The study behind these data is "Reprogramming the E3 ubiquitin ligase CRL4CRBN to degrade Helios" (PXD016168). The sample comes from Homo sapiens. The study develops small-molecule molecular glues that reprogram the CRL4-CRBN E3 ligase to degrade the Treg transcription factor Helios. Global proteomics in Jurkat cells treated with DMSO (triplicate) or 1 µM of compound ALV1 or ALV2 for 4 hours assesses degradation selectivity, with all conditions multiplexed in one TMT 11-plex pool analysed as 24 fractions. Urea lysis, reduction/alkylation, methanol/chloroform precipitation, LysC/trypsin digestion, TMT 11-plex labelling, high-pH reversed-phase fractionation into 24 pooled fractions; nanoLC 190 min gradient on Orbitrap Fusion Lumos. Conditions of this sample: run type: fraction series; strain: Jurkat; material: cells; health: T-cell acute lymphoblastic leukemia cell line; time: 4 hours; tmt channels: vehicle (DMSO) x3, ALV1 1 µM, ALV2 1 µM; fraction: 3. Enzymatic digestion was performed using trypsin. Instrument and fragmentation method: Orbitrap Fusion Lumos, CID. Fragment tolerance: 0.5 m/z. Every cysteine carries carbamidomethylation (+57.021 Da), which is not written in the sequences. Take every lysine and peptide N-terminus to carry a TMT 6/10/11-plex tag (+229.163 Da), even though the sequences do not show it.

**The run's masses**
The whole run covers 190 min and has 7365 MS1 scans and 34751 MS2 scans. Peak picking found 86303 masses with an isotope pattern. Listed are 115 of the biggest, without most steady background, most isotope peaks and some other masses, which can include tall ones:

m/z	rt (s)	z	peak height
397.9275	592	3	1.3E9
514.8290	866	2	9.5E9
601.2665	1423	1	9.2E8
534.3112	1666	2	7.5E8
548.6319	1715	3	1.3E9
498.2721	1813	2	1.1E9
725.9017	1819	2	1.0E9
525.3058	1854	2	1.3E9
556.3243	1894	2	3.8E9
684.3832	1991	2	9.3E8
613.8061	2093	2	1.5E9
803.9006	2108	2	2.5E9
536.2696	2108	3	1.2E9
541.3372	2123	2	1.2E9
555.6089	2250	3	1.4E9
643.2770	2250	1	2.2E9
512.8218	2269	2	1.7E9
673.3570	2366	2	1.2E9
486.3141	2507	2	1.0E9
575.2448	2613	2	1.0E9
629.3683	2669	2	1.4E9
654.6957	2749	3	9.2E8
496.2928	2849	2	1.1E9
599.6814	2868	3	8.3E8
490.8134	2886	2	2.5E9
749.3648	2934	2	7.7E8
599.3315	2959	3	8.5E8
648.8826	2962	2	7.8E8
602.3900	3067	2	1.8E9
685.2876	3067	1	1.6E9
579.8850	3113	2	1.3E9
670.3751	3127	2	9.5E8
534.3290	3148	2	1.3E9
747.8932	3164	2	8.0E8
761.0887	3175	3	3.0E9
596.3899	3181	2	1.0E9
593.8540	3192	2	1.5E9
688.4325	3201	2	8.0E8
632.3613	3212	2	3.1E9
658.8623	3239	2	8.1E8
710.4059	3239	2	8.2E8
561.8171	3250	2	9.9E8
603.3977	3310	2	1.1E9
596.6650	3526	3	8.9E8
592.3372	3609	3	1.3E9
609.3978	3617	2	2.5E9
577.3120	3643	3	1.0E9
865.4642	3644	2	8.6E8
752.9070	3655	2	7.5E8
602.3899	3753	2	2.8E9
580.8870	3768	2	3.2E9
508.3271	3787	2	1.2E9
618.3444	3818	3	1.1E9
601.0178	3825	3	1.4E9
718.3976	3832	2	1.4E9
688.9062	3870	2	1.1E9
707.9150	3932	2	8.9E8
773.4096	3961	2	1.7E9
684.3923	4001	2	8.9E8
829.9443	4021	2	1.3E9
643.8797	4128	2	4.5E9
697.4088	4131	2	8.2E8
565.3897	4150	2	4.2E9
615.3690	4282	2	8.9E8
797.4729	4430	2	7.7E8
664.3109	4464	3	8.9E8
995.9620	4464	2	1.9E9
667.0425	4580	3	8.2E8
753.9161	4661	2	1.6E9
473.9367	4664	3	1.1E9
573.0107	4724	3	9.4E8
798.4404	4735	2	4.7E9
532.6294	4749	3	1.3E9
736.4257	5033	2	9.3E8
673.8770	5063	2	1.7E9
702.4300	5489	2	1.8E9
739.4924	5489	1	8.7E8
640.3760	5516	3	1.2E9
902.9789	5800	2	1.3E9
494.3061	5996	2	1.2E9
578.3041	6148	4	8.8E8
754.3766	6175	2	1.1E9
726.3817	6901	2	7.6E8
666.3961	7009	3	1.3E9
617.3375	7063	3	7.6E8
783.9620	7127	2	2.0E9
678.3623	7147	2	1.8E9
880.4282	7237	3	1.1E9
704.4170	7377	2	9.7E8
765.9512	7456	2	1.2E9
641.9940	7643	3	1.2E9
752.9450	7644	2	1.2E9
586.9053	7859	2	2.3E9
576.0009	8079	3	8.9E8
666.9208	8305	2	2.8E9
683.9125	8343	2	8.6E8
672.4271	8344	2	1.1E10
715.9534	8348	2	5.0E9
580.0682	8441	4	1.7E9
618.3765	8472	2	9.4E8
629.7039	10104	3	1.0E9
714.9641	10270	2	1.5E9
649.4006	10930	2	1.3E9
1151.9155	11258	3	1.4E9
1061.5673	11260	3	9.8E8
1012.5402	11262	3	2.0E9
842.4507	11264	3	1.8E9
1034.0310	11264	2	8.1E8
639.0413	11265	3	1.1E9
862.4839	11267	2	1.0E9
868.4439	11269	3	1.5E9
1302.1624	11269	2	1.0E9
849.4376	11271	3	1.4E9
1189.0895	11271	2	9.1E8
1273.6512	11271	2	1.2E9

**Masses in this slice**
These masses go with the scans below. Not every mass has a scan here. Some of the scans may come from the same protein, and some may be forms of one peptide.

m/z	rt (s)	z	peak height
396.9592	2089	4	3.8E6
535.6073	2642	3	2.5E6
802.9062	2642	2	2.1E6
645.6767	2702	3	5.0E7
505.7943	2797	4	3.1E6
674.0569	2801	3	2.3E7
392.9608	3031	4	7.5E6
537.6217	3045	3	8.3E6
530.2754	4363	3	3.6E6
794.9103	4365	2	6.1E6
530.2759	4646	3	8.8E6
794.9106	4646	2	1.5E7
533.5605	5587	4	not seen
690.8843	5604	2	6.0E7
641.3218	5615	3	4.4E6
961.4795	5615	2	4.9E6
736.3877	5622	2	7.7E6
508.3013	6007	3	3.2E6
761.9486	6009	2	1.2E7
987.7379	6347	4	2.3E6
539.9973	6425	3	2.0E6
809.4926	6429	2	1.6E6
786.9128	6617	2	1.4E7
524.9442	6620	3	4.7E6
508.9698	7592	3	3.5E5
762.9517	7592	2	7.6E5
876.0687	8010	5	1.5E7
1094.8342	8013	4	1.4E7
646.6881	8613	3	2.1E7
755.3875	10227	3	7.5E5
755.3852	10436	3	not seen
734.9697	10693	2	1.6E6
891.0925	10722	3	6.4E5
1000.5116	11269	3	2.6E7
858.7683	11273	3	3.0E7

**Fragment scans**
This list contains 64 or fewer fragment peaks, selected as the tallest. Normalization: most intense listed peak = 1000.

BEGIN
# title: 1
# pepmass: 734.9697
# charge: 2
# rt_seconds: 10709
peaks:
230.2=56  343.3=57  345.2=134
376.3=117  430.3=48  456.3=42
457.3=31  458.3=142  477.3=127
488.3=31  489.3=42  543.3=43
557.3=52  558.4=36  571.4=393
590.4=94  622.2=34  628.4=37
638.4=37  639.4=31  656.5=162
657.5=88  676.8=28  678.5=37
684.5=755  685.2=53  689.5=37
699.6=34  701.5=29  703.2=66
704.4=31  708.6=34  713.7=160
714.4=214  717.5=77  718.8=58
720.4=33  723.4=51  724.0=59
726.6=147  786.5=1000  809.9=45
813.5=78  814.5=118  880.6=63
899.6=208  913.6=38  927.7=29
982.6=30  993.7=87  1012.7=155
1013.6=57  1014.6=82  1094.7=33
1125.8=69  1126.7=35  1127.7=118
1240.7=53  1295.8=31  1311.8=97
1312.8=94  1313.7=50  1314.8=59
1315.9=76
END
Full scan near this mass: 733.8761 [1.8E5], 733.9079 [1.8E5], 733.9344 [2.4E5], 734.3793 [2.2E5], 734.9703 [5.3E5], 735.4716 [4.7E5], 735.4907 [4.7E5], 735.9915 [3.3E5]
Candidates, best first:
* LLTVPVETVLR: 0.90
Protein: snRNA-activating protein complex subunit 4 (SNAPC4, Q5SXM2)
What each peak is: b1 at 343.3, b2 at 456.3, y4 at 488.3, b3 at 557.3, a4 at 628.4, b4-H2O at 638.4, b4 at 656.5, b4 isotope at 657.5, y7 at 813.5

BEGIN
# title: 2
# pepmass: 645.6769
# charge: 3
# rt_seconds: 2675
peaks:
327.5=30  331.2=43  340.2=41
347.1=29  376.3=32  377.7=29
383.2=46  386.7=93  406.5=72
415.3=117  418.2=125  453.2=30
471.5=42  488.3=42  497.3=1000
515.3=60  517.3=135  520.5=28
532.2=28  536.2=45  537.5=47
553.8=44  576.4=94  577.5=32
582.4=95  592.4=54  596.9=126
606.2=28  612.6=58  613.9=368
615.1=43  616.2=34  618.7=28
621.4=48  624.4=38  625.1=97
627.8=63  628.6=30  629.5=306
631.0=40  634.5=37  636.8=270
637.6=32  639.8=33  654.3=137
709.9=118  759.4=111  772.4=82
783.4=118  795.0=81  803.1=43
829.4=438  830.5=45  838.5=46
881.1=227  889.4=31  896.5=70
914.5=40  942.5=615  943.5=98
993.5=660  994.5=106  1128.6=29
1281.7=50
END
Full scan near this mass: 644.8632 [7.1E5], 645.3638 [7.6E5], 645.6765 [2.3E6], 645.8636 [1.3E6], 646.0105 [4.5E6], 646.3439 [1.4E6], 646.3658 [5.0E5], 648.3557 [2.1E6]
Candidates, best first:
* TPSQEGLPLEHVAGDR: 0.99
Protein: tRNA (uracil-5-)-methyltransferase homolog A (TRMT2A, Q8IZ69)
What each peak is: b1 at 331.2, y3 at 347.1, b5²⁺ at 386.7, b6²⁺ at 415.3, y4 at 418.2, y9²⁺ at 497.3, b3 at 515.3, y5 at 517.3, b8²⁺ at 520.5, y10²⁺ at 553.8, y11²⁺ at 582.4, y6 at 654.3, b11²⁺ at 709.9, b12²⁺ at 759.4, b5 at 772.4, y7 at 783.4, b13²⁺ at 795.0, y15²⁺ at 803.1, b6 at 829.4, b6 isotope at 830.5, b15²⁺ at 881.1, y8 at 896.5, b7 at 942.5, b7 isotope at 943.5, y9 at 993.5, y9 isotope at 994.5, b10 at 1281.7

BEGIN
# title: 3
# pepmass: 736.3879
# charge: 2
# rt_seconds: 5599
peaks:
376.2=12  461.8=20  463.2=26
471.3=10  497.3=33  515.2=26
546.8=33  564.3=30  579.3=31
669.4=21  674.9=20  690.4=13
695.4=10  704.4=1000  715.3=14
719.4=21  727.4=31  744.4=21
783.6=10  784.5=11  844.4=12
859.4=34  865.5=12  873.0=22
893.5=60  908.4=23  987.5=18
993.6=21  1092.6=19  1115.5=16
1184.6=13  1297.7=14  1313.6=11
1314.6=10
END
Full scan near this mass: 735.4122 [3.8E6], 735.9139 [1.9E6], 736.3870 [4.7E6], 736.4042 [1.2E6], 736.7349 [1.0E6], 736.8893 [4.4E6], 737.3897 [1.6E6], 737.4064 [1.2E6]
Candidates, best first:
* SM[+15.9949]DLSEYIIR: 0.90
Protein: RNA cytidine acetyltransferase (NAT10, Q9H0A0)
What each peak is: y4 at 564.3, b3 at 579.3, precursor-H2O²⁺ at 727.4, y7 at 893.5, b6 at 908.4, b8 at 1184.6, b9 at 1297.7

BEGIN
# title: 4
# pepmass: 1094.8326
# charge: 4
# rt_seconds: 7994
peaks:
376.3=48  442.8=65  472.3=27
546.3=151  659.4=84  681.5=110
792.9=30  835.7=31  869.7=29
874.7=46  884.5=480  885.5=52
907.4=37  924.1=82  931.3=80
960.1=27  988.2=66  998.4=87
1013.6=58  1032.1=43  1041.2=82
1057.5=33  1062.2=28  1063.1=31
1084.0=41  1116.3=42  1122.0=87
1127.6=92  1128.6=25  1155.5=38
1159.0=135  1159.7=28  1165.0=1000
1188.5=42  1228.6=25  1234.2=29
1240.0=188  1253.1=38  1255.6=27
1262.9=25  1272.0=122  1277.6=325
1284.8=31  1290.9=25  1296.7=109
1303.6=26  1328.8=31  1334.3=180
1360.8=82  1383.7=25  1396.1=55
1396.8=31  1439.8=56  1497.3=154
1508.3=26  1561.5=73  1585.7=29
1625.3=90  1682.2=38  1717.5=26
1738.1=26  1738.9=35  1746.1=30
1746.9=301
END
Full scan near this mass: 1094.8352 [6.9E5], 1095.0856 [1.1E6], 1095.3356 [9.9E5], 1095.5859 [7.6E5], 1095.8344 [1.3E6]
Candidates, best first:
* RKPPVPLDWAEVQSQGEETNASDQQNEPQLGLK: 0.99
Protein: SUMO-activating enzyme subunit 2 (UBA2, Q9UBT2)
What each peak is: y1 at 376.3, y6²⁺ at 442.8, y2-NH3 at 472.3, y3 at 546.3, y4 at 659.4, b8²⁺ at 681.5, b11²⁺ at 874.7, y6 at 884.5, y6 isotope at 885.5, b12²⁺ at 924.1, b21³⁺ at 931.3, b13²⁺ at 988.2, b23³⁺ at 998.4, y7 at 1013.6, b24³⁺ at 1041.2, b26³⁺ at 1122.0, y8 at 1127.6, y8 isotope at 1128.6, b27³⁺ at 1165.0, b29³⁺ at 1240.0, b18²⁺ at 1253.1, y9 at 1255.6, b30-H2O³⁺ or b30-NH3³⁺ at 1272.0, b30³⁺ at 1277.6, b31³⁺ at 1296.7, b19²⁺ at 1303.6, b32³⁺ at 1334.3, b20²⁺ at 1360.8, y10 at 1383.7, b22²⁺ at 1439.8, b23²⁺ at 1497.3, y25²⁺ at 1508.3, b24²⁺ at 1561.5, y12 at 1585.7, b25²⁺ at 1625.3, b27²⁺ at 1746.9

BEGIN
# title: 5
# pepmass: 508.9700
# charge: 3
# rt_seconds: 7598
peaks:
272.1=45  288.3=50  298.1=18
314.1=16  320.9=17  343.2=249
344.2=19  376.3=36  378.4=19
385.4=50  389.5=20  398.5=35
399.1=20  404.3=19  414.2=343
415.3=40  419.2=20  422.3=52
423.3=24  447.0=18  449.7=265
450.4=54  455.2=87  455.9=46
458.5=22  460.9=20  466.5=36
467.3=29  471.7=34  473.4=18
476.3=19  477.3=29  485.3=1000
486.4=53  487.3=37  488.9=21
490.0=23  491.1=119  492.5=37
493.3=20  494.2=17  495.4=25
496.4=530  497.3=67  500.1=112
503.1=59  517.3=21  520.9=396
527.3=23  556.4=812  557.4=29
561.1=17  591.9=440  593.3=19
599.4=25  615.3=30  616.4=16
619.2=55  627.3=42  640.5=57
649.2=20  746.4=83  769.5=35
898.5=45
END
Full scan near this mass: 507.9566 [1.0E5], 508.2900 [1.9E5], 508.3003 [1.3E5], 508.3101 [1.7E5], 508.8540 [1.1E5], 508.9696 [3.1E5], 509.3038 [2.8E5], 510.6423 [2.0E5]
Candidates, best first:
* LLALEEAAAAPAR: 0.99
Protein: E3 ubiquitin-protein ligase RNF187 (RNF187, Q5TA31)
What each peak is: y3 or b1 at 343.2, y4 at 414.2, y4 isotope at 415.3, b6²⁺ at 449.7, y5 at 485.3, y5 isotope at 486.4, y10-H2O²⁺ or y10-NH3²⁺ at 491.1, y10²⁺ at 500.1, b8²⁺ at 520.9, b3 at 527.3, y6 or b9²⁺ at 556.4, y12²⁺ or b10²⁺ at 591.9, y7 at 627.3, b5 at 769.5, b6 at 898.5

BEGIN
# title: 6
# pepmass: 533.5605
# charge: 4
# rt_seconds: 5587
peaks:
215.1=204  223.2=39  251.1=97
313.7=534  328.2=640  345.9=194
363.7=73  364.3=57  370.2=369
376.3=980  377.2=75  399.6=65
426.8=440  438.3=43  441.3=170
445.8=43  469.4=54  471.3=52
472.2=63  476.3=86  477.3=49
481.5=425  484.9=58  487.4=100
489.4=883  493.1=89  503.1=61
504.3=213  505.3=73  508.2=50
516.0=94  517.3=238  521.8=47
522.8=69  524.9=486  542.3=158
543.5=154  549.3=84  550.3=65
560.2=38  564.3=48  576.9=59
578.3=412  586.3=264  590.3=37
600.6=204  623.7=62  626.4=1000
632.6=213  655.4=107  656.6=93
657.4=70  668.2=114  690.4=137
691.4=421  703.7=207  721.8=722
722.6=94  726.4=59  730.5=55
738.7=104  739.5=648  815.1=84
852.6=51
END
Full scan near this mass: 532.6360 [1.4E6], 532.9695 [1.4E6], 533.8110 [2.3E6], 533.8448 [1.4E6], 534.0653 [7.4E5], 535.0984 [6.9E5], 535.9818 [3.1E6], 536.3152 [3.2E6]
Candidates, best first:
* LQAIAAAHGHLEWQK: 0.99
Protein: snRNA-activating protein complex subunit 4 (SNAPC4, Q5SXM2)
What each peak is: y3²⁺ at 345.9, y1 at 376.3, y1 isotope at 377.2, b2 at 471.3, b12³⁺ at 481.5, y11³⁺ at 493.1, y2 at 504.3, y2 isotope at 505.3, b3 at 542.3, b14³⁺ at 586.3, b10²⁺ at 600.6, y8²⁺ at 632.6, b4 at 655.4, y9²⁺ at 668.2, y3 at 690.4, y10²⁺ at 703.7, b12²⁺ at 721.8, b5 at 726.4, y11²⁺ at 738.7

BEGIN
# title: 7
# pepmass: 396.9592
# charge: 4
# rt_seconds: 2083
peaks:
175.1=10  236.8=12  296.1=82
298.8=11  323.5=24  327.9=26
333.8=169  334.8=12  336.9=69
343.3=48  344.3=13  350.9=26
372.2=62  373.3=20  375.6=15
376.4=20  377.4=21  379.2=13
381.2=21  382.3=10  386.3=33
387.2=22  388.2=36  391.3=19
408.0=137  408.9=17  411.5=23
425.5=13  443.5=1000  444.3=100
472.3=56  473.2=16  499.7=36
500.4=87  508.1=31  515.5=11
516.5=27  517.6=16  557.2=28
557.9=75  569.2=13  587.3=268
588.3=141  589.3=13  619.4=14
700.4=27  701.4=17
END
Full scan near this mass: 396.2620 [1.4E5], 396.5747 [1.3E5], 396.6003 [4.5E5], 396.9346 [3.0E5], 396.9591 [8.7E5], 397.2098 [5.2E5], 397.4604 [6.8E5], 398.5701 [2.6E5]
Candidates, best first:
* LEDIAM[+15.9949]AHHFR: 0.99
Protein: Protein CBFA2T3 (CBFA2T3, O75081)
What each peak is: y7³⁺ at 296.1, y8³⁺ at 333.8, b1 at 343.3, b5²⁺ at 386.3, y6²⁺ at 408.0, y7²⁺ at 443.5, b2 at 472.3, b2 isotope at 473.2, y8²⁺ at 499.7, y9²⁺ at 557.2, b3 at 587.3, b4 at 700.4

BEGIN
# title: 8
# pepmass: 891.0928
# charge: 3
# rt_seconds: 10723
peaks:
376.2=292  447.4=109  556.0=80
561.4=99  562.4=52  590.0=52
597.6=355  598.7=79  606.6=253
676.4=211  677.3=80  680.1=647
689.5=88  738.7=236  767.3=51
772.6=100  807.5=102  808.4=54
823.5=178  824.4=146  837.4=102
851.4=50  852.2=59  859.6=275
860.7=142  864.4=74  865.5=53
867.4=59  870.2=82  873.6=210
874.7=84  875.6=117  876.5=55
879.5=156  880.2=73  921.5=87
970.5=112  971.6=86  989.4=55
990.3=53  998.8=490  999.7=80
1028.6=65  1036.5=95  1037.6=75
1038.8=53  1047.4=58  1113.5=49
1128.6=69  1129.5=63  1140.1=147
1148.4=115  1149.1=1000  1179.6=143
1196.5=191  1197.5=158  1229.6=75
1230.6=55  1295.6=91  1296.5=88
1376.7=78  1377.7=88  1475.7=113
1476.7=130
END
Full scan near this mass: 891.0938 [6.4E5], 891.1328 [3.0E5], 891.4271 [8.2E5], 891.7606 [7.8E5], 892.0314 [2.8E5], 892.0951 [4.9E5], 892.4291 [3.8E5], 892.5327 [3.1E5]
Candidates, best first:
* AM[+15.9949]EFVFGTTFVCDNMDNAK: 0.99
Protein: Structural maintenance of chromosomes protein 2 (SMC2, O95347)
What each peak is: y1 at 376.2, y2 at 447.4, y3 at 561.4, y4 at 676.4, y4 isotope at 677.3, b10-H2O²⁺ at 680.1, b11²⁺ at 738.7, y11²⁺ at 772.6, y5 at 807.5, y5 isotope at 808.4, b5 at 823.5, y13²⁺ at 851.4, y6 at 921.5, b6 at 970.5, b6 isotope at 971.6, b15-H2O²⁺ at 989.4, b15²⁺ at 998.8, y7 at 1036.5, y7 isotope at 1037.6, b17²⁺ at 1113.5, b8 at 1128.6, b18²⁺ at 1148.4, y8-NH3 at 1179.6, y8 at 1196.5, y8 isotope at 1197.5, b9 at 1229.6, b9 isotope at 1230.6, y9 at 1295.6, y9 isotope at 1296.5, b10 at 1376.7, b11 at 1475.7, b11 isotope at 1476.7

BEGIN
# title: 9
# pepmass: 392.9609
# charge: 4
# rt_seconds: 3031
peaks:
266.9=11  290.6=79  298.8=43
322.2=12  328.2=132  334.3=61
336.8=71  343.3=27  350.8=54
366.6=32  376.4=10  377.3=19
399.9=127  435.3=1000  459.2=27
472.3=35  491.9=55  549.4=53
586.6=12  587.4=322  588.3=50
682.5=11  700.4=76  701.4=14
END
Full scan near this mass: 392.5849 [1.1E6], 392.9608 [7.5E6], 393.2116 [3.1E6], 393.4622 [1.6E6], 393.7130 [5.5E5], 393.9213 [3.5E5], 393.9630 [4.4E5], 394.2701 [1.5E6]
Compared with scan 7, the neutral mass is about 15.99 Da lighter. Shared peaks include scan 7's b1, b2, b3 and b4. Shifted by that mass, divided by the ion's charge: that scan's y6²⁺ to 399.9, y7²⁺ to 435.3, y8²⁺ to 491.9, y8³⁺ to 328.2, y9²⁺ to 549.4.
Candidates, best first:
* LEDIAMAHHFR: 0.99
Protein: Protein CBFA2T3 (CBFA2T3, O75081)
What each peak is: y4²⁺ at 298.8, y2 at 322.2, y8³⁺ at 328.2, y5²⁺ at 334.3, b1 at 343.3, y6²⁺ at 399.9, y7²⁺ at 435.3, y3 at 459.2, b2 at 472.3, y8²⁺ at 491.9, y9²⁺ at 549.4, b3 at 587.4, b3 isotope at 588.3, b4 at 700.4, b4 isotope at 701.4

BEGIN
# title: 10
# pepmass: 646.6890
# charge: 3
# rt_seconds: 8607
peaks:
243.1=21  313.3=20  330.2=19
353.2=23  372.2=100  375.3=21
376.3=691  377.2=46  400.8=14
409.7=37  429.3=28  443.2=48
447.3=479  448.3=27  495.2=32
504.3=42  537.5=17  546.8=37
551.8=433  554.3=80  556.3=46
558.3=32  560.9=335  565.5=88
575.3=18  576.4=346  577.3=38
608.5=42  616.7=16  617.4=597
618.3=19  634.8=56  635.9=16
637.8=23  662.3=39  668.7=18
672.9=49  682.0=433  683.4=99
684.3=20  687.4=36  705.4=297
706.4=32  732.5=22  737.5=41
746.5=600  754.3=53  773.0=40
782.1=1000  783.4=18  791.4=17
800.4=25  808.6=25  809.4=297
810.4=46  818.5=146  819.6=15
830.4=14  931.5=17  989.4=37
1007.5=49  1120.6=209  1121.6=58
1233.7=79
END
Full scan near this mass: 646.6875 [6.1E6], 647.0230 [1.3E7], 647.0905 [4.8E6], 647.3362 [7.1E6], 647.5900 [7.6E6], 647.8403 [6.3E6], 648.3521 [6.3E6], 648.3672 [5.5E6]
Candidates, best first:
* N[+0.9840]SETFPTILEEAK: 0.90
Protein: Protein diaphanous homolog 1 (DIAPH1, O60610)
What each peak is: y1 at 376.3, y1 isotope at 377.2, y2-H2O at 429.3, y2 at 447.3, y2 isotope at 448.3, b7-H2O²⁺ at 495.2, b7²⁺ at 504.3, b8-H2O²⁺ at 551.8, y8-H2O²⁺ at 556.3, y3-H2O at 558.3, b8²⁺ at 560.9, y8²⁺ at 565.5, y3 at 576.4, y3 isotope at 577.3, b9-H2O²⁺ at 608.5, b9²⁺ at 617.4, b4 at 662.3, b10-H2O²⁺ at 672.9, b10²⁺ at 682.0, y4-H2O at 687.4, y4 at 705.4, y4 isotope at 706.4, b11-H2O²⁺ at 737.5, b11²⁺ at 746.5, b12-H2O²⁺ at 773.0, b12²⁺ at 782.1, y5-H2O at 800.4, b5 at 809.4, b5 isotope at 810.4, y5 at 818.5, y5 isotope at 819.6, y6 at 931.5, b7 at 1007.5, b8 at 1120.6, b8 isotope at 1121.6, b9 at 1233.7

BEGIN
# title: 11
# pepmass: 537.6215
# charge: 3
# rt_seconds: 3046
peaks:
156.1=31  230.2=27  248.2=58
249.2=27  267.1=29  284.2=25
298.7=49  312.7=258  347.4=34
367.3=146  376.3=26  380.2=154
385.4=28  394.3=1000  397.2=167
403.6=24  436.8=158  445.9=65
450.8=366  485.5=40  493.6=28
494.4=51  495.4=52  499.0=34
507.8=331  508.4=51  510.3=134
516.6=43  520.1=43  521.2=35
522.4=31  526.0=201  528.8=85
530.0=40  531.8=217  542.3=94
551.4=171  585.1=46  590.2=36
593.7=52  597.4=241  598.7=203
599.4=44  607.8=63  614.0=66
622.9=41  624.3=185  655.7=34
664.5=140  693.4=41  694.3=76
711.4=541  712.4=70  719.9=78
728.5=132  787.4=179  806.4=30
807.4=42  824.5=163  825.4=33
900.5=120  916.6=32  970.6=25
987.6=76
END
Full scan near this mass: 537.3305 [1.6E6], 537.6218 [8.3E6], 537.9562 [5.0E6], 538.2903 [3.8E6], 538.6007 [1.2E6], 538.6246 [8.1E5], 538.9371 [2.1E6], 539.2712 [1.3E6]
Candidates, best first:
* HQEYLNSILQH: 0.99
Protein: SWI/SNF-related matrix-associated actin-dependent regulator of chromatin subfamily A member 4 (SMARCA4, P51532) (or a close relative)
What each peak is: y1 at 156.1, b2²⁺ at 248.2, y2-NH3 at 267.1, y2 at 284.2, b3²⁺ at 312.7, b1 at 367.3, y3-NH3 at 380.2, b4²⁺ at 394.3, y3 at 397.2, b5²⁺ at 450.8, y8²⁺ at 494.4, b2 at 495.4, b6²⁺ at 507.8, y4 at 510.3, precursor-H2O³⁺ at 531.8, b7-H2O²⁺ at 542.3, b7²⁺ at 551.4, y5 at 597.4, y10²⁺ at 622.9, b3 at 624.3, b9²⁺ at 664.5, y6-H2O at 693.4, y6-NH3 at 694.3, y6 at 711.4, y6 isotope at 712.4, b10²⁺ at 728.5, b4 at 787.4, y7-NH3 at 807.4, y7 at 824.5, y7 isotope at 825.4, b5 at 900.5, y8-NH3 at 970.6, y8 at 987.6

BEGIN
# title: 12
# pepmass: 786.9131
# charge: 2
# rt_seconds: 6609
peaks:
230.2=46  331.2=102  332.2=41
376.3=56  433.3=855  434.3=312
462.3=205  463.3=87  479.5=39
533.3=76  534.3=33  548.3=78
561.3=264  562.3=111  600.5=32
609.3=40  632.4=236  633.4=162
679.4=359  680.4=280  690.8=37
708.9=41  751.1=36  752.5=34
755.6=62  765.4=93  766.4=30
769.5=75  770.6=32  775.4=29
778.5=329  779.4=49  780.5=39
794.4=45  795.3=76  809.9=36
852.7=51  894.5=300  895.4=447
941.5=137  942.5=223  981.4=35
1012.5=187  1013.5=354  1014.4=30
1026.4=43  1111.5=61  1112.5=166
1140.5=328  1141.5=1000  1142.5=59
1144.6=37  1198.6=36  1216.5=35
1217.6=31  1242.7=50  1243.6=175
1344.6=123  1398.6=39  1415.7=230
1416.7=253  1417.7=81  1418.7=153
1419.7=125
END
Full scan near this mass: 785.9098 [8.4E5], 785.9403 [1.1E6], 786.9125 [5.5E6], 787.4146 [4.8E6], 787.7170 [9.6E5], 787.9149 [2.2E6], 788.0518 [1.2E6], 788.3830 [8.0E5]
Candidates, best first:
* TMVAFDMDGK: 0.99
Protein: N-alpha-acetyltransferase 35, NatC auxiliary subunit (NAA35, Q5VZE5)
What each peak is: b1 at 331.2, y1 at 376.3, y2 at 433.3, b2 at 462.3, b2 isotope at 463.3, a3 at 533.3, y3 at 548.3, b3 at 561.3, b3 isotope at 562.3, b4 at 632.4, y4 at 679.4, b5 at 779.4, y5 at 794.4, b6 at 894.5, y6 at 941.5, y7 at 1012.5, y8 at 1111.5, a8 at 1112.5, b8 at 1140.5, y9 at 1242.7

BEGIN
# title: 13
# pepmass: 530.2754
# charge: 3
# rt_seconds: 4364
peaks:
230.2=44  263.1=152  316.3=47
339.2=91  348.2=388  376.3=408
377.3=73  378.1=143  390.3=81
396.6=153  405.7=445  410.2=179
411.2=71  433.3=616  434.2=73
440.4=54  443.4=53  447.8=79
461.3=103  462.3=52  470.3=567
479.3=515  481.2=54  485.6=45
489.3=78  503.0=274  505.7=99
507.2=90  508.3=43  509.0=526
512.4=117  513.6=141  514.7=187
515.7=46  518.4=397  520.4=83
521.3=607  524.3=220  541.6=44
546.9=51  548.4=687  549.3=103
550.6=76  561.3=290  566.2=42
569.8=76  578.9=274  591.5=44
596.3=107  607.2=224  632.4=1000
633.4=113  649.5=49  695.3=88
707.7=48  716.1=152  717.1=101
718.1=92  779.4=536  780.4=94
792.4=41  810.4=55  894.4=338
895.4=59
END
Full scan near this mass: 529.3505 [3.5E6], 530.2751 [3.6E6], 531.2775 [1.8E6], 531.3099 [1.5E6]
Compared with scan 12, the neutral mass is about 15.99 Da heavier. Shared peaks include scan 12's b3, b4, b5, b6, y1, y2 and y3. Shifted by that mass: that scan's y4 to 695.3, y5 to 810.4.
Candidates, best first:
* TMVAFDM[+15.9949]DGK: 0.99
Protein: N-alpha-acetyltransferase 35, NatC auxiliary subunit (NAA35, Q5VZE5)
What each peak is: y4²⁺ at 348.2, y1 at 376.3, y1 isotope at 377.3, b5²⁺ at 390.3, y5²⁺ at 405.7, y2 at 433.3, b6²⁺ at 447.8, y6²⁺ at 479.3, y7-H2O²⁺ at 505.7, b7-H2O²⁺ at 512.4, y7²⁺ at 514.7, b7²⁺ at 521.3, precursor-H2O³⁺ at 524.3, y3 at 548.4, y3 isotope at 549.3, b3 at 561.3, b8-H2O²⁺ at 569.8, b8²⁺ at 578.9, b9²⁺ at 607.2, b4 at 632.4, b4 isotope at 633.4, y4 at 695.3, b5 at 779.4, b5 isotope at 780.4, y5 at 810.4, b6 at 894.4, b6 isotope at 895.4

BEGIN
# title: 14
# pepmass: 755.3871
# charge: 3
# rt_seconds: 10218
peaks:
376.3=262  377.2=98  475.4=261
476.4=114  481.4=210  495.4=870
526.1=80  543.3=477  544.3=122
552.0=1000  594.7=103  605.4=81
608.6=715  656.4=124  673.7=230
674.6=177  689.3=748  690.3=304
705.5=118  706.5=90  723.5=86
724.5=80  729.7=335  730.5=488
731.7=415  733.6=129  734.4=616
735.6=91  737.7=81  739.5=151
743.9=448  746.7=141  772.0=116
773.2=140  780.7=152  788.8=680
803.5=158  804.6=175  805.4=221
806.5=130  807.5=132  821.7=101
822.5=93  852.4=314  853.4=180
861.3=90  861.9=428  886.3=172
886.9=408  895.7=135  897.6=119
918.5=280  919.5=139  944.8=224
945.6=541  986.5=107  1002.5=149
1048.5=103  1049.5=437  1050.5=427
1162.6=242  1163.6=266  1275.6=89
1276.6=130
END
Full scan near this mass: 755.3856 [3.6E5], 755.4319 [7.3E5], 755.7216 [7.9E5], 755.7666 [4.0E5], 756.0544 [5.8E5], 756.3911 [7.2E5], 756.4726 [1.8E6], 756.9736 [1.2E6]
Candidates, best first:
* NMVDYHLIMDM[+15.9949]IPAISR: 0.99
Protein: RNA cytidine acetyltransferase (NAT10, Q9H0A0)
What each peak is: b2 at 475.4, b2 isotope at 476.4, b6²⁺ at 495.4, y13³⁺ at 526.1, y5 at 543.3, y5 isotope at 544.3, b7²⁺ at 552.0, b8²⁺ at 608.6, y6 at 656.4, b4 at 689.3, b4 isotope at 690.3, y13²⁺ at 788.8, y7 at 803.5, b11²⁺ at 805.4, b5 at 852.4, b5 isotope at 853.4, b12²⁺ at 861.3, y15²⁺ at 895.7, y8 at 918.5, y8 isotope at 919.5, b14²⁺ at 945.6, b15²⁺ at 1002.5, y9 at 1049.5, y10 at 1162.6, y11 at 1275.6

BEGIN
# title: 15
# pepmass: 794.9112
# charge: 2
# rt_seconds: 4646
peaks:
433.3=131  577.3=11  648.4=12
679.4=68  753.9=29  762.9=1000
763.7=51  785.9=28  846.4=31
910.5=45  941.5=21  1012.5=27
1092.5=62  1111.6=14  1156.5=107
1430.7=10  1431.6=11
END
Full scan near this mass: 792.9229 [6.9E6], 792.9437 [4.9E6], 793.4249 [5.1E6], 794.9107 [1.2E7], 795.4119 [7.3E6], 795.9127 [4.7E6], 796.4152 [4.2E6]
Against scan 12, the neutral mass is about 16.00 Da heavier. The peaks in common include that scan's y2, y4, y6, y7 and y8. Shifted by that mass: scan 12's b3 to 577.3, b4 to 648.4, b6 to 910.5, b8 to 1156.5.
Candidates, best first:
* TM[+15.9949]VAFDMDGK: 0.99
Protein: N-alpha-acetyltransferase 35, NatC auxiliary subunit (NAA35, Q5VZE5)
What each peak is: y2 at 433.3, b3 at 577.3, b4 at 648.4, y4 at 679.4, precursor-H2O²⁺ at 785.9, b6 at 910.5, y6 at 941.5, y7 at 1012.5, y8 at 1111.6, b8 at 1156.5

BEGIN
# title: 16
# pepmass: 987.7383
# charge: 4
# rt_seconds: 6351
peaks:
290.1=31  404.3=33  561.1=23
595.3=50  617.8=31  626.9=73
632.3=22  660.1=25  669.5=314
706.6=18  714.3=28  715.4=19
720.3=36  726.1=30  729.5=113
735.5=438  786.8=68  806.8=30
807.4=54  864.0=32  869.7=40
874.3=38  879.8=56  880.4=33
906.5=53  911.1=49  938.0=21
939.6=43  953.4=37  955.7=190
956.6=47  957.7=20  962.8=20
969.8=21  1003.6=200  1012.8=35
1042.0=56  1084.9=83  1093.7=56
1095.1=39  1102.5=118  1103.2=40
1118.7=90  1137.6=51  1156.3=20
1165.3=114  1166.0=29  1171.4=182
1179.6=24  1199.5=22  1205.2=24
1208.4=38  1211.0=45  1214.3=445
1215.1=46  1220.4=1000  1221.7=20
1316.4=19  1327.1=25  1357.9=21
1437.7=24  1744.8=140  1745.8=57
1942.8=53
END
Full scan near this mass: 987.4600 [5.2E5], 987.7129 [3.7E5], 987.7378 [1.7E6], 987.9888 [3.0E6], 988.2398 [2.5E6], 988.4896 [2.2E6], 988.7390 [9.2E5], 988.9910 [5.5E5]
Candidates, best first:
* VEHPN[+0.9840]GTGVLGPHSPPAQPTPGPPDNTLQETGTFPSS: 0.90
Protein: tRNA (uracil-5-)-methyltransferase homolog A (TRMT2A, Q8IZ69)
What each peak is: y3 at 290.1, b5²⁺ at 404.3, b10²⁺ at 617.8, b18³⁺ at 669.5, b20-H2O³⁺ at 729.5, b20³⁺ at 735.5, b5 at 807.4, b17²⁺ at 939.6, y9 at 953.4, b27-H2O³⁺ at 955.7, b18²⁺ at 1003.6, b30³⁺ at 1084.9, b20²⁺ at 1102.5, b31³⁺ at 1118.7, b33-H2O³⁺ at 1165.3, b33³⁺ or b22-NH3²⁺ at 1171.4, b22²⁺ at 1179.6, b34-H2O³⁺ at 1214.3, b34³⁺ at 1220.4, y27²⁺ at 1357.9, y17 at 1744.8, y19 at 1942.8

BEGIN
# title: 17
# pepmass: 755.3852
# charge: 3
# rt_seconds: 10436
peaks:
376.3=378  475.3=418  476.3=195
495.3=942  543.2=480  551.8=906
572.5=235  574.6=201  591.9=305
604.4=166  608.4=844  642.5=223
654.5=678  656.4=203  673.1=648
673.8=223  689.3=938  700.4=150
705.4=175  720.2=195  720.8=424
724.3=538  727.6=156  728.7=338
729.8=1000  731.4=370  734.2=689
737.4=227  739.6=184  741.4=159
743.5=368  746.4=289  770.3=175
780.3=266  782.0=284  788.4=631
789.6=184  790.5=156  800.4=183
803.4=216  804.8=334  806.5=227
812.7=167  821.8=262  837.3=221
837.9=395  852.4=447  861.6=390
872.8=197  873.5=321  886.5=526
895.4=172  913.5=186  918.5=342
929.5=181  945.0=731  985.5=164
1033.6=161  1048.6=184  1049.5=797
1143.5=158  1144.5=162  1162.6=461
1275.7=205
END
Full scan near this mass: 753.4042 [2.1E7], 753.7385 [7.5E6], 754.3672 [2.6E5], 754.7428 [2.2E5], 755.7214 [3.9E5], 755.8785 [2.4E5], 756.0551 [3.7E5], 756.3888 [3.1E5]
Same precursor as scan 14, but 4 min later. The peaks in common include scan 14's y6, y7, y8, y9, y10, y11, y13²⁺ and y15²⁺.
Candidates, best first:
* NMVDYHLIMDM[+15.9949]IPAISR: 0.99
Protein: RNA cytidine acetyltransferase (NAT10, Q9H0A0)
What each peak is: b2 at 475.3, b6²⁺ at 495.3, y5 at 543.2, b7²⁺ at 551.8, b8²⁺ at 608.4, y6 at 656.4, b4 at 689.3, b10²⁺ at 731.4, y13²⁺ at 788.4, y7 at 803.4, b11²⁺ at 804.8, b5 at 852.4, b12²⁺ at 861.6, y15²⁺ at 895.4, y8 at 918.5, y9 at 1049.5, y10 at 1162.6, y11 at 1275.7

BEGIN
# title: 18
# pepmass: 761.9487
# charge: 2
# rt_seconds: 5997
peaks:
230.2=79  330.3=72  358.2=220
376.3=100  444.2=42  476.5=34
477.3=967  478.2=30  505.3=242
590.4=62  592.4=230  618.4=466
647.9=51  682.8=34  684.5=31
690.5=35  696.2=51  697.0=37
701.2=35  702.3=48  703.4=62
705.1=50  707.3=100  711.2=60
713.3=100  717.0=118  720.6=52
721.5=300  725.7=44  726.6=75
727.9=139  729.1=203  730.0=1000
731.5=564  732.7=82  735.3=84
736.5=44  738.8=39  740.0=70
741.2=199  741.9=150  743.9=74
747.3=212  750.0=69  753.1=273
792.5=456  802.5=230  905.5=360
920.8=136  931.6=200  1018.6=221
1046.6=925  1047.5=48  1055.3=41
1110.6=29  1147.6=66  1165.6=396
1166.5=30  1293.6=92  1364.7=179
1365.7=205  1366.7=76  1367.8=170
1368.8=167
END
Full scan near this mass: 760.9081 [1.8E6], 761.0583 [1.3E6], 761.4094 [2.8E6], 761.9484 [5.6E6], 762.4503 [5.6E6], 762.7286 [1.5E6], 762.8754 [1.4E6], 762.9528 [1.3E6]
Candidates, best first:
* QFLLAEDTK: 0.99
Protein: Structural maintenance of chromosomes protein 2 (SMC2, O95347)
What each peak is: a1 at 330.3, b1 at 358.2, y1 at 376.3, y6-H2O²⁺ at 444.2, y2 or a2 at 477.3, b2 at 505.3, a3 at 590.4, y3 at 592.4, b3 at 618.4, y4-H2O at 703.4, y4 at 721.5, b4 at 731.5, b4 isotope at 732.7, precursor-H2O²⁺ at 753.1, y5 at 792.5, b5 at 802.5, y6 at 905.5, b6 at 931.6, y7 at 1018.6, b7 at 1046.6, b7 isotope at 1047.5, b8 at 1147.6, y8 at 1165.6, y8 isotope at 1166.5

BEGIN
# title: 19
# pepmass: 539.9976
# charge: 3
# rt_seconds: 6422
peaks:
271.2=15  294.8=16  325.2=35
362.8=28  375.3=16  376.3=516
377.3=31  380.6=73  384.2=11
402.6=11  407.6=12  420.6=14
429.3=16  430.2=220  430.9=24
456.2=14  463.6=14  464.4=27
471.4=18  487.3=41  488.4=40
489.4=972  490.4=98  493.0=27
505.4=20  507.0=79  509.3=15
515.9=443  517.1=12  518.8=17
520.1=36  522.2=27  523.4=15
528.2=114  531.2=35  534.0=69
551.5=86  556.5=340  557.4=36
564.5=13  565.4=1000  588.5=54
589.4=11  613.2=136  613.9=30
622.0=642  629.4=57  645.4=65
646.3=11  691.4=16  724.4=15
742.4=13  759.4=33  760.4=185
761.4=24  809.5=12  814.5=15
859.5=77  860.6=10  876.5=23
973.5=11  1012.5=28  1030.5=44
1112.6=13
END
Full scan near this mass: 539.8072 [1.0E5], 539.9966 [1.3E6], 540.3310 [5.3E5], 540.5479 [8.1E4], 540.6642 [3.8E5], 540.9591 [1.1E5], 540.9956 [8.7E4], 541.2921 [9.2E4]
Candidates, best first:
* QSALMVNGVLK: 0.99
Protein: SWI/SNF-related matrix-associated actin-dependent regulator of chromatin subfamily A member 4 (SMARCA4, P51532)
What each peak is: y1 at 376.3, y1 isotope at 377.3, b6²⁺ or y6²⁺ at 430.2, b7²⁺ at 487.3, y2 at 489.4, y2 isotope at 490.4, b8-H2O²⁺ at 507.0, b8²⁺ at 515.9, precursor-H2O³⁺ at 534.0, b9-H2O²⁺ at 556.5, b9²⁺ at 565.4, y3 at 588.5, y3 isotope at 589.4, b10-H2O²⁺ at 613.2, b10²⁺ at 622.0, b4 at 629.4, y4 at 645.4, y4 isotope at 646.3, y5 at 759.4, b5 at 760.4, b5 isotope at 761.4, b6 at 859.5, b6 isotope at 860.6, b7 at 973.5, b8-H2O at 1012.5, b8 at 1030.5

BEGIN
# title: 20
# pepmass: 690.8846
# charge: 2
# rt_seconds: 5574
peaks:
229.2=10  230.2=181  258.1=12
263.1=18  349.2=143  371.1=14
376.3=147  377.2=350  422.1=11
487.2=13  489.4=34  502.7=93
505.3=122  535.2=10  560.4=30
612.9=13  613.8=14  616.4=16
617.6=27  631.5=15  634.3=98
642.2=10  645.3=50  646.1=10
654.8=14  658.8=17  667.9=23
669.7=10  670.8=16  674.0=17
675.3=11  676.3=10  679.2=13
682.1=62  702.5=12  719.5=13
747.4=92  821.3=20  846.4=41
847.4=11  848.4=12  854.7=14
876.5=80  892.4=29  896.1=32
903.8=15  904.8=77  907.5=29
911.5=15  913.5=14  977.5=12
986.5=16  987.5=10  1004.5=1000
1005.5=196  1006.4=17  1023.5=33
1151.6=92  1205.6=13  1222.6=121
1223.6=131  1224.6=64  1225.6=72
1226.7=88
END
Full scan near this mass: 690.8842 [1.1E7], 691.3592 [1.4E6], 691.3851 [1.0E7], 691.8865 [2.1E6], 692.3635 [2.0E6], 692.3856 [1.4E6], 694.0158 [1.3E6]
Candidates, best first:
* FPCLEEK: 0.99
Protein: RNA cytidine acetyltransferase (NAT10, Q9H0A0)
What each peak is: a1 at 349.2, y1 at 376.3, b1 at 377.2, y6²⁺ at 502.7, y2 at 505.3, b3 or y3 at 634.3, precursor-H2O²⁺ at 682.1, y4 or b4 at 747.4, b5 at 876.5, y5 at 907.5, y6 at 1004.5

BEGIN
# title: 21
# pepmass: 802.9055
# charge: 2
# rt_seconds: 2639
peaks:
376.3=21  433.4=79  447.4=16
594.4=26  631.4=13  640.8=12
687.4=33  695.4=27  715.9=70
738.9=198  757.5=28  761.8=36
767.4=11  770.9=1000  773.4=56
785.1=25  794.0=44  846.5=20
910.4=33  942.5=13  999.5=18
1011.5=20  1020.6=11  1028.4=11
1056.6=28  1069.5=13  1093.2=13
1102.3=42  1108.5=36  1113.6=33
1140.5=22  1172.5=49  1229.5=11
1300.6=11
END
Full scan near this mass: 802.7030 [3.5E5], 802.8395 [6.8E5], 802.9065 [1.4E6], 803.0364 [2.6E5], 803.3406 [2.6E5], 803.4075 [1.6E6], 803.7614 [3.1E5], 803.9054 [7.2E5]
Relative to scan 15, this peptide measures about 15.99 Da heavier. Recurring here: scan 15's b6 and y2. Moved by the same mass: that scan's b8 to 1172.5, y4 to 695.4.
Candidates, best first:
* TM[+15.9949]VAFDM[+15.9949]DGK: 0.90
Protein: N-alpha-acetyltransferase 35, NatC auxiliary subunit (NAA35, Q5VZE5)
What each peak is: y1 at 376.3, y2 at 433.4, y4 at 695.4, precursor-H2O²⁺ at 794.0, b6 at 910.4, y7-NH3 at 1011.5, b8 at 1172.5

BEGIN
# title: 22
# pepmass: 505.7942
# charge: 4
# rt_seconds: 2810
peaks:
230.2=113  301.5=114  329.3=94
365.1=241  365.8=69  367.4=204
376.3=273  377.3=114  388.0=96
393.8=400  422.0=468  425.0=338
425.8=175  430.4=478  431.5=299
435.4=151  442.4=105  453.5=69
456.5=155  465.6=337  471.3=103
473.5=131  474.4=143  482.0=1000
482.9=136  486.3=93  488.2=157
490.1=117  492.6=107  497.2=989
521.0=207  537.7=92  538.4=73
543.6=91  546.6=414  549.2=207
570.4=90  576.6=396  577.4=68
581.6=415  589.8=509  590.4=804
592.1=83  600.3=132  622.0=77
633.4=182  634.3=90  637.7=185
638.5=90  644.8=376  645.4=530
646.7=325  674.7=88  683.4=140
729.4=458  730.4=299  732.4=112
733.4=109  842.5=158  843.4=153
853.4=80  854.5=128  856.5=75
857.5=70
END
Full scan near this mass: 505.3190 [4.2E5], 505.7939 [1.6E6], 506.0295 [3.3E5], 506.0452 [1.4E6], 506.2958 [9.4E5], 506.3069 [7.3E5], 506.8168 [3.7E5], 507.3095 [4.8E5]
Candidates, best first:
* LQEELSENDKK: 0.99
Protein: Structural maintenance of chromosomes protein 2 (SMC2, O95347)
What each peak is: y2²⁺ at 367.4, y1 at 376.3, y6³⁺ at 393.8, b5²⁺ at 422.0, y3²⁺ at 425.0, b2-H2O at 453.5, b6²⁺ at 465.6, b2 at 471.3, y4²⁺ at 482.0, y5²⁺ at 546.6, y6²⁺ at 589.8, b3 at 600.3, b9²⁺ at 644.8, y7²⁺ at 646.7, b4 at 729.4, b5 at 842.5

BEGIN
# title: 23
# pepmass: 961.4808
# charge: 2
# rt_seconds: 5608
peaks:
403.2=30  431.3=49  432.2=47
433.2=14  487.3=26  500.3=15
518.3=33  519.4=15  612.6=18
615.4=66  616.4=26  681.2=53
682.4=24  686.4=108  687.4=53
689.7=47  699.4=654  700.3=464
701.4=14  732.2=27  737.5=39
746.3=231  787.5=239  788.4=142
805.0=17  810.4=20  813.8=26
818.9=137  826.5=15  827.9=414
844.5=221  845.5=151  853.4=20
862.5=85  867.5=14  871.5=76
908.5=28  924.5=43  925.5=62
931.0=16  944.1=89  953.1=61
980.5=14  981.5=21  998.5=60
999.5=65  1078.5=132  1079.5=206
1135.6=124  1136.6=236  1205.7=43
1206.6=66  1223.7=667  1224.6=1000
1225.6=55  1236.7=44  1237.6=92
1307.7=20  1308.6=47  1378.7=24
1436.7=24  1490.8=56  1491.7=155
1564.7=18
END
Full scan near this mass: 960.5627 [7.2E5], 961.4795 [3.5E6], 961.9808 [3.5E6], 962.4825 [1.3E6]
Candidates, best first:
* EGAGAATGPGPQPGLYSY: 0.99
Protein: tRNA (uracil-5-)-methyltransferase homolog A (TRMT2A, Q8IZ69)
What each peak is: y3 at 432.2, y3 isotope at 433.2, b3 at 487.3, b5 at 615.4, b5 isotope at 616.4, b6 at 686.4, b6 isotope at 687.4, y6 at 699.4, b7 at 787.5, b7 isotope at 788.4, y7-NH3 at 810.4, b8-H2O at 826.5, b8 at 844.5, b8 isotope at 845.5, y8 at 924.5, y9 at 981.5, b10 at 998.5, y10 at 1078.5, y11 at 1135.6, b12-H2O at 1205.7, b12-NH3 at 1206.6, b12 at 1223.7, y12 at 1236.7, y13 at 1307.7, y14 at 1378.7, b15 at 1490.8

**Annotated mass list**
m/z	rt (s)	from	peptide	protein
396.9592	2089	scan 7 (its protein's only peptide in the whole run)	LEDIAM[+15.9949]AHHFR	CBFA2T3 (rests on one peptide)
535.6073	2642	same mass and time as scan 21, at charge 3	TM[+15.9949]VAFDM[+15.9949]DGK	NAA35
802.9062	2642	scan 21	TM[+15.9949]VAFDM[+15.9949]DGK	NAA35
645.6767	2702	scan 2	TPSQEGLPLEHVAGDR	TRMT2A
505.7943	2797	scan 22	LQEELSENDKK	SMC2
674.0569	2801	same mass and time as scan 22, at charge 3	LQEELSENDKK	SMC2
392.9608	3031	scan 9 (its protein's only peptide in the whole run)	LEDIAMAHHFR	CBFA2T3 (rests on one peptide)
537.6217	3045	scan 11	HQEYLNSILQH	SMARCA4 (or a close relative)
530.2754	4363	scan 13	TMVAFDM[+15.9949]DGK	NAA35
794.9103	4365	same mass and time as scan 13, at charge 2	TMVAFDM[+15.9949]DGK	NAA35
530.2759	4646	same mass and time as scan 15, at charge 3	TM[+15.9949]VAFDMDGK	NAA35
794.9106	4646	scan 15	TM[+15.9949]VAFDMDGK	NAA35
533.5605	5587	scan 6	LQAIAAAHGHLEWQK	SNAPC4
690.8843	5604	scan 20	FPCLEEK	NAT10
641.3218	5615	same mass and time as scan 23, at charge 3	EGAGAATGPGPQPGLYSY	TRMT2A
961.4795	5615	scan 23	EGAGAATGPGPQPGLYSY	TRMT2A
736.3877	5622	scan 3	SM[+15.9949]DLSEYIIR	NAT10
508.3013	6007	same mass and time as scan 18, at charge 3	QFLLAEDTK	SMC2
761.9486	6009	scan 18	QFLLAEDTK	SMC2
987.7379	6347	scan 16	VEHPN[+0.9840]GTGVLGPHSPPAQPTPGPPDNTLQETGTFPSS	TRMT2A
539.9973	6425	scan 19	QSALMVNGVLK	SMARCA4
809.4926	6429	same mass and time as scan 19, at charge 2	QSALMVNGVLK	SMARCA4
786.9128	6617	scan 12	TMVAFDMDGK	NAA35
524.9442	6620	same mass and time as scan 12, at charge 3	TMVAFDMDGK	NAA35
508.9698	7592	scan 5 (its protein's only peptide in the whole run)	LLALEEAAAAPAR	RNF187 (rests on one peptide)
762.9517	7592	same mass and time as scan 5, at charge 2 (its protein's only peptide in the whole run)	LLALEEAAAAPAR	RNF187 (rests on one peptide)
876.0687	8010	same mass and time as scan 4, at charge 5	RKPPVPLDWAEVQSQGEETNASDQQNEPQLGLK	UBA2
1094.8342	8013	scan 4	RKPPVPLDWAEVQSQGEETNASDQQNEPQLGLK	UBA2
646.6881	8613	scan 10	N[+0.9840]SETFPTILEEAK	DIAPH1
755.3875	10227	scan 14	NMVDYHLIMDM[+15.9949]IPAISR	NAT10
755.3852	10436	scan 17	NMVDYHLIMDM[+15.9949]IPAISR	NAT10
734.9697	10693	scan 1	LLTVPVETVLR	SNAPC4
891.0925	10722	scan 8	AM[+15.9949]EFVFGTTFVCDNMDNAK	SMC2
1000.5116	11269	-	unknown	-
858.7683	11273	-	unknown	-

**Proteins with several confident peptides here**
- Scans 1 and 6: 2 peptides of snRNA-activating protein complex subunit 4 (SNAPC4, Q5SXM2). These scans cover residues 305-319 and 666-676 of its 1469 residues.
- Scans 2, 16 and 23: 3 peptides of tRNA (uracil-5-)-methyltransferase homolog A (TRMT2A, Q8IZ69). These scans cover residues 45-62, 376-391 and 589-625 of its 625 residues.
- Scans 3, 14, 17 and 20: 3 peptides of RNA cytidine acetyltransferase (NAT10, Q9H0A0). These scans cover residues 656-662, 831-847 and 957-966 of its 1025 residues.
- Scans 8, 18 and 22: 3 peptides of Structural maintenance of chromosomes protein 2 (SMC2, O95347). These scans cover residues 238-246, 263-273 and 619-637 of its 1197 residues.
- Scans 11 and 19: 2 peptides of SWI/SNF-related matrix-associated actin-dependent regulator of chromatin subfamily A member 4 (SMARCA4, P51532). These scans cover residues 472-482 and 745-755 of its 1647 residues. 1 of the peptides could also come from a close relative.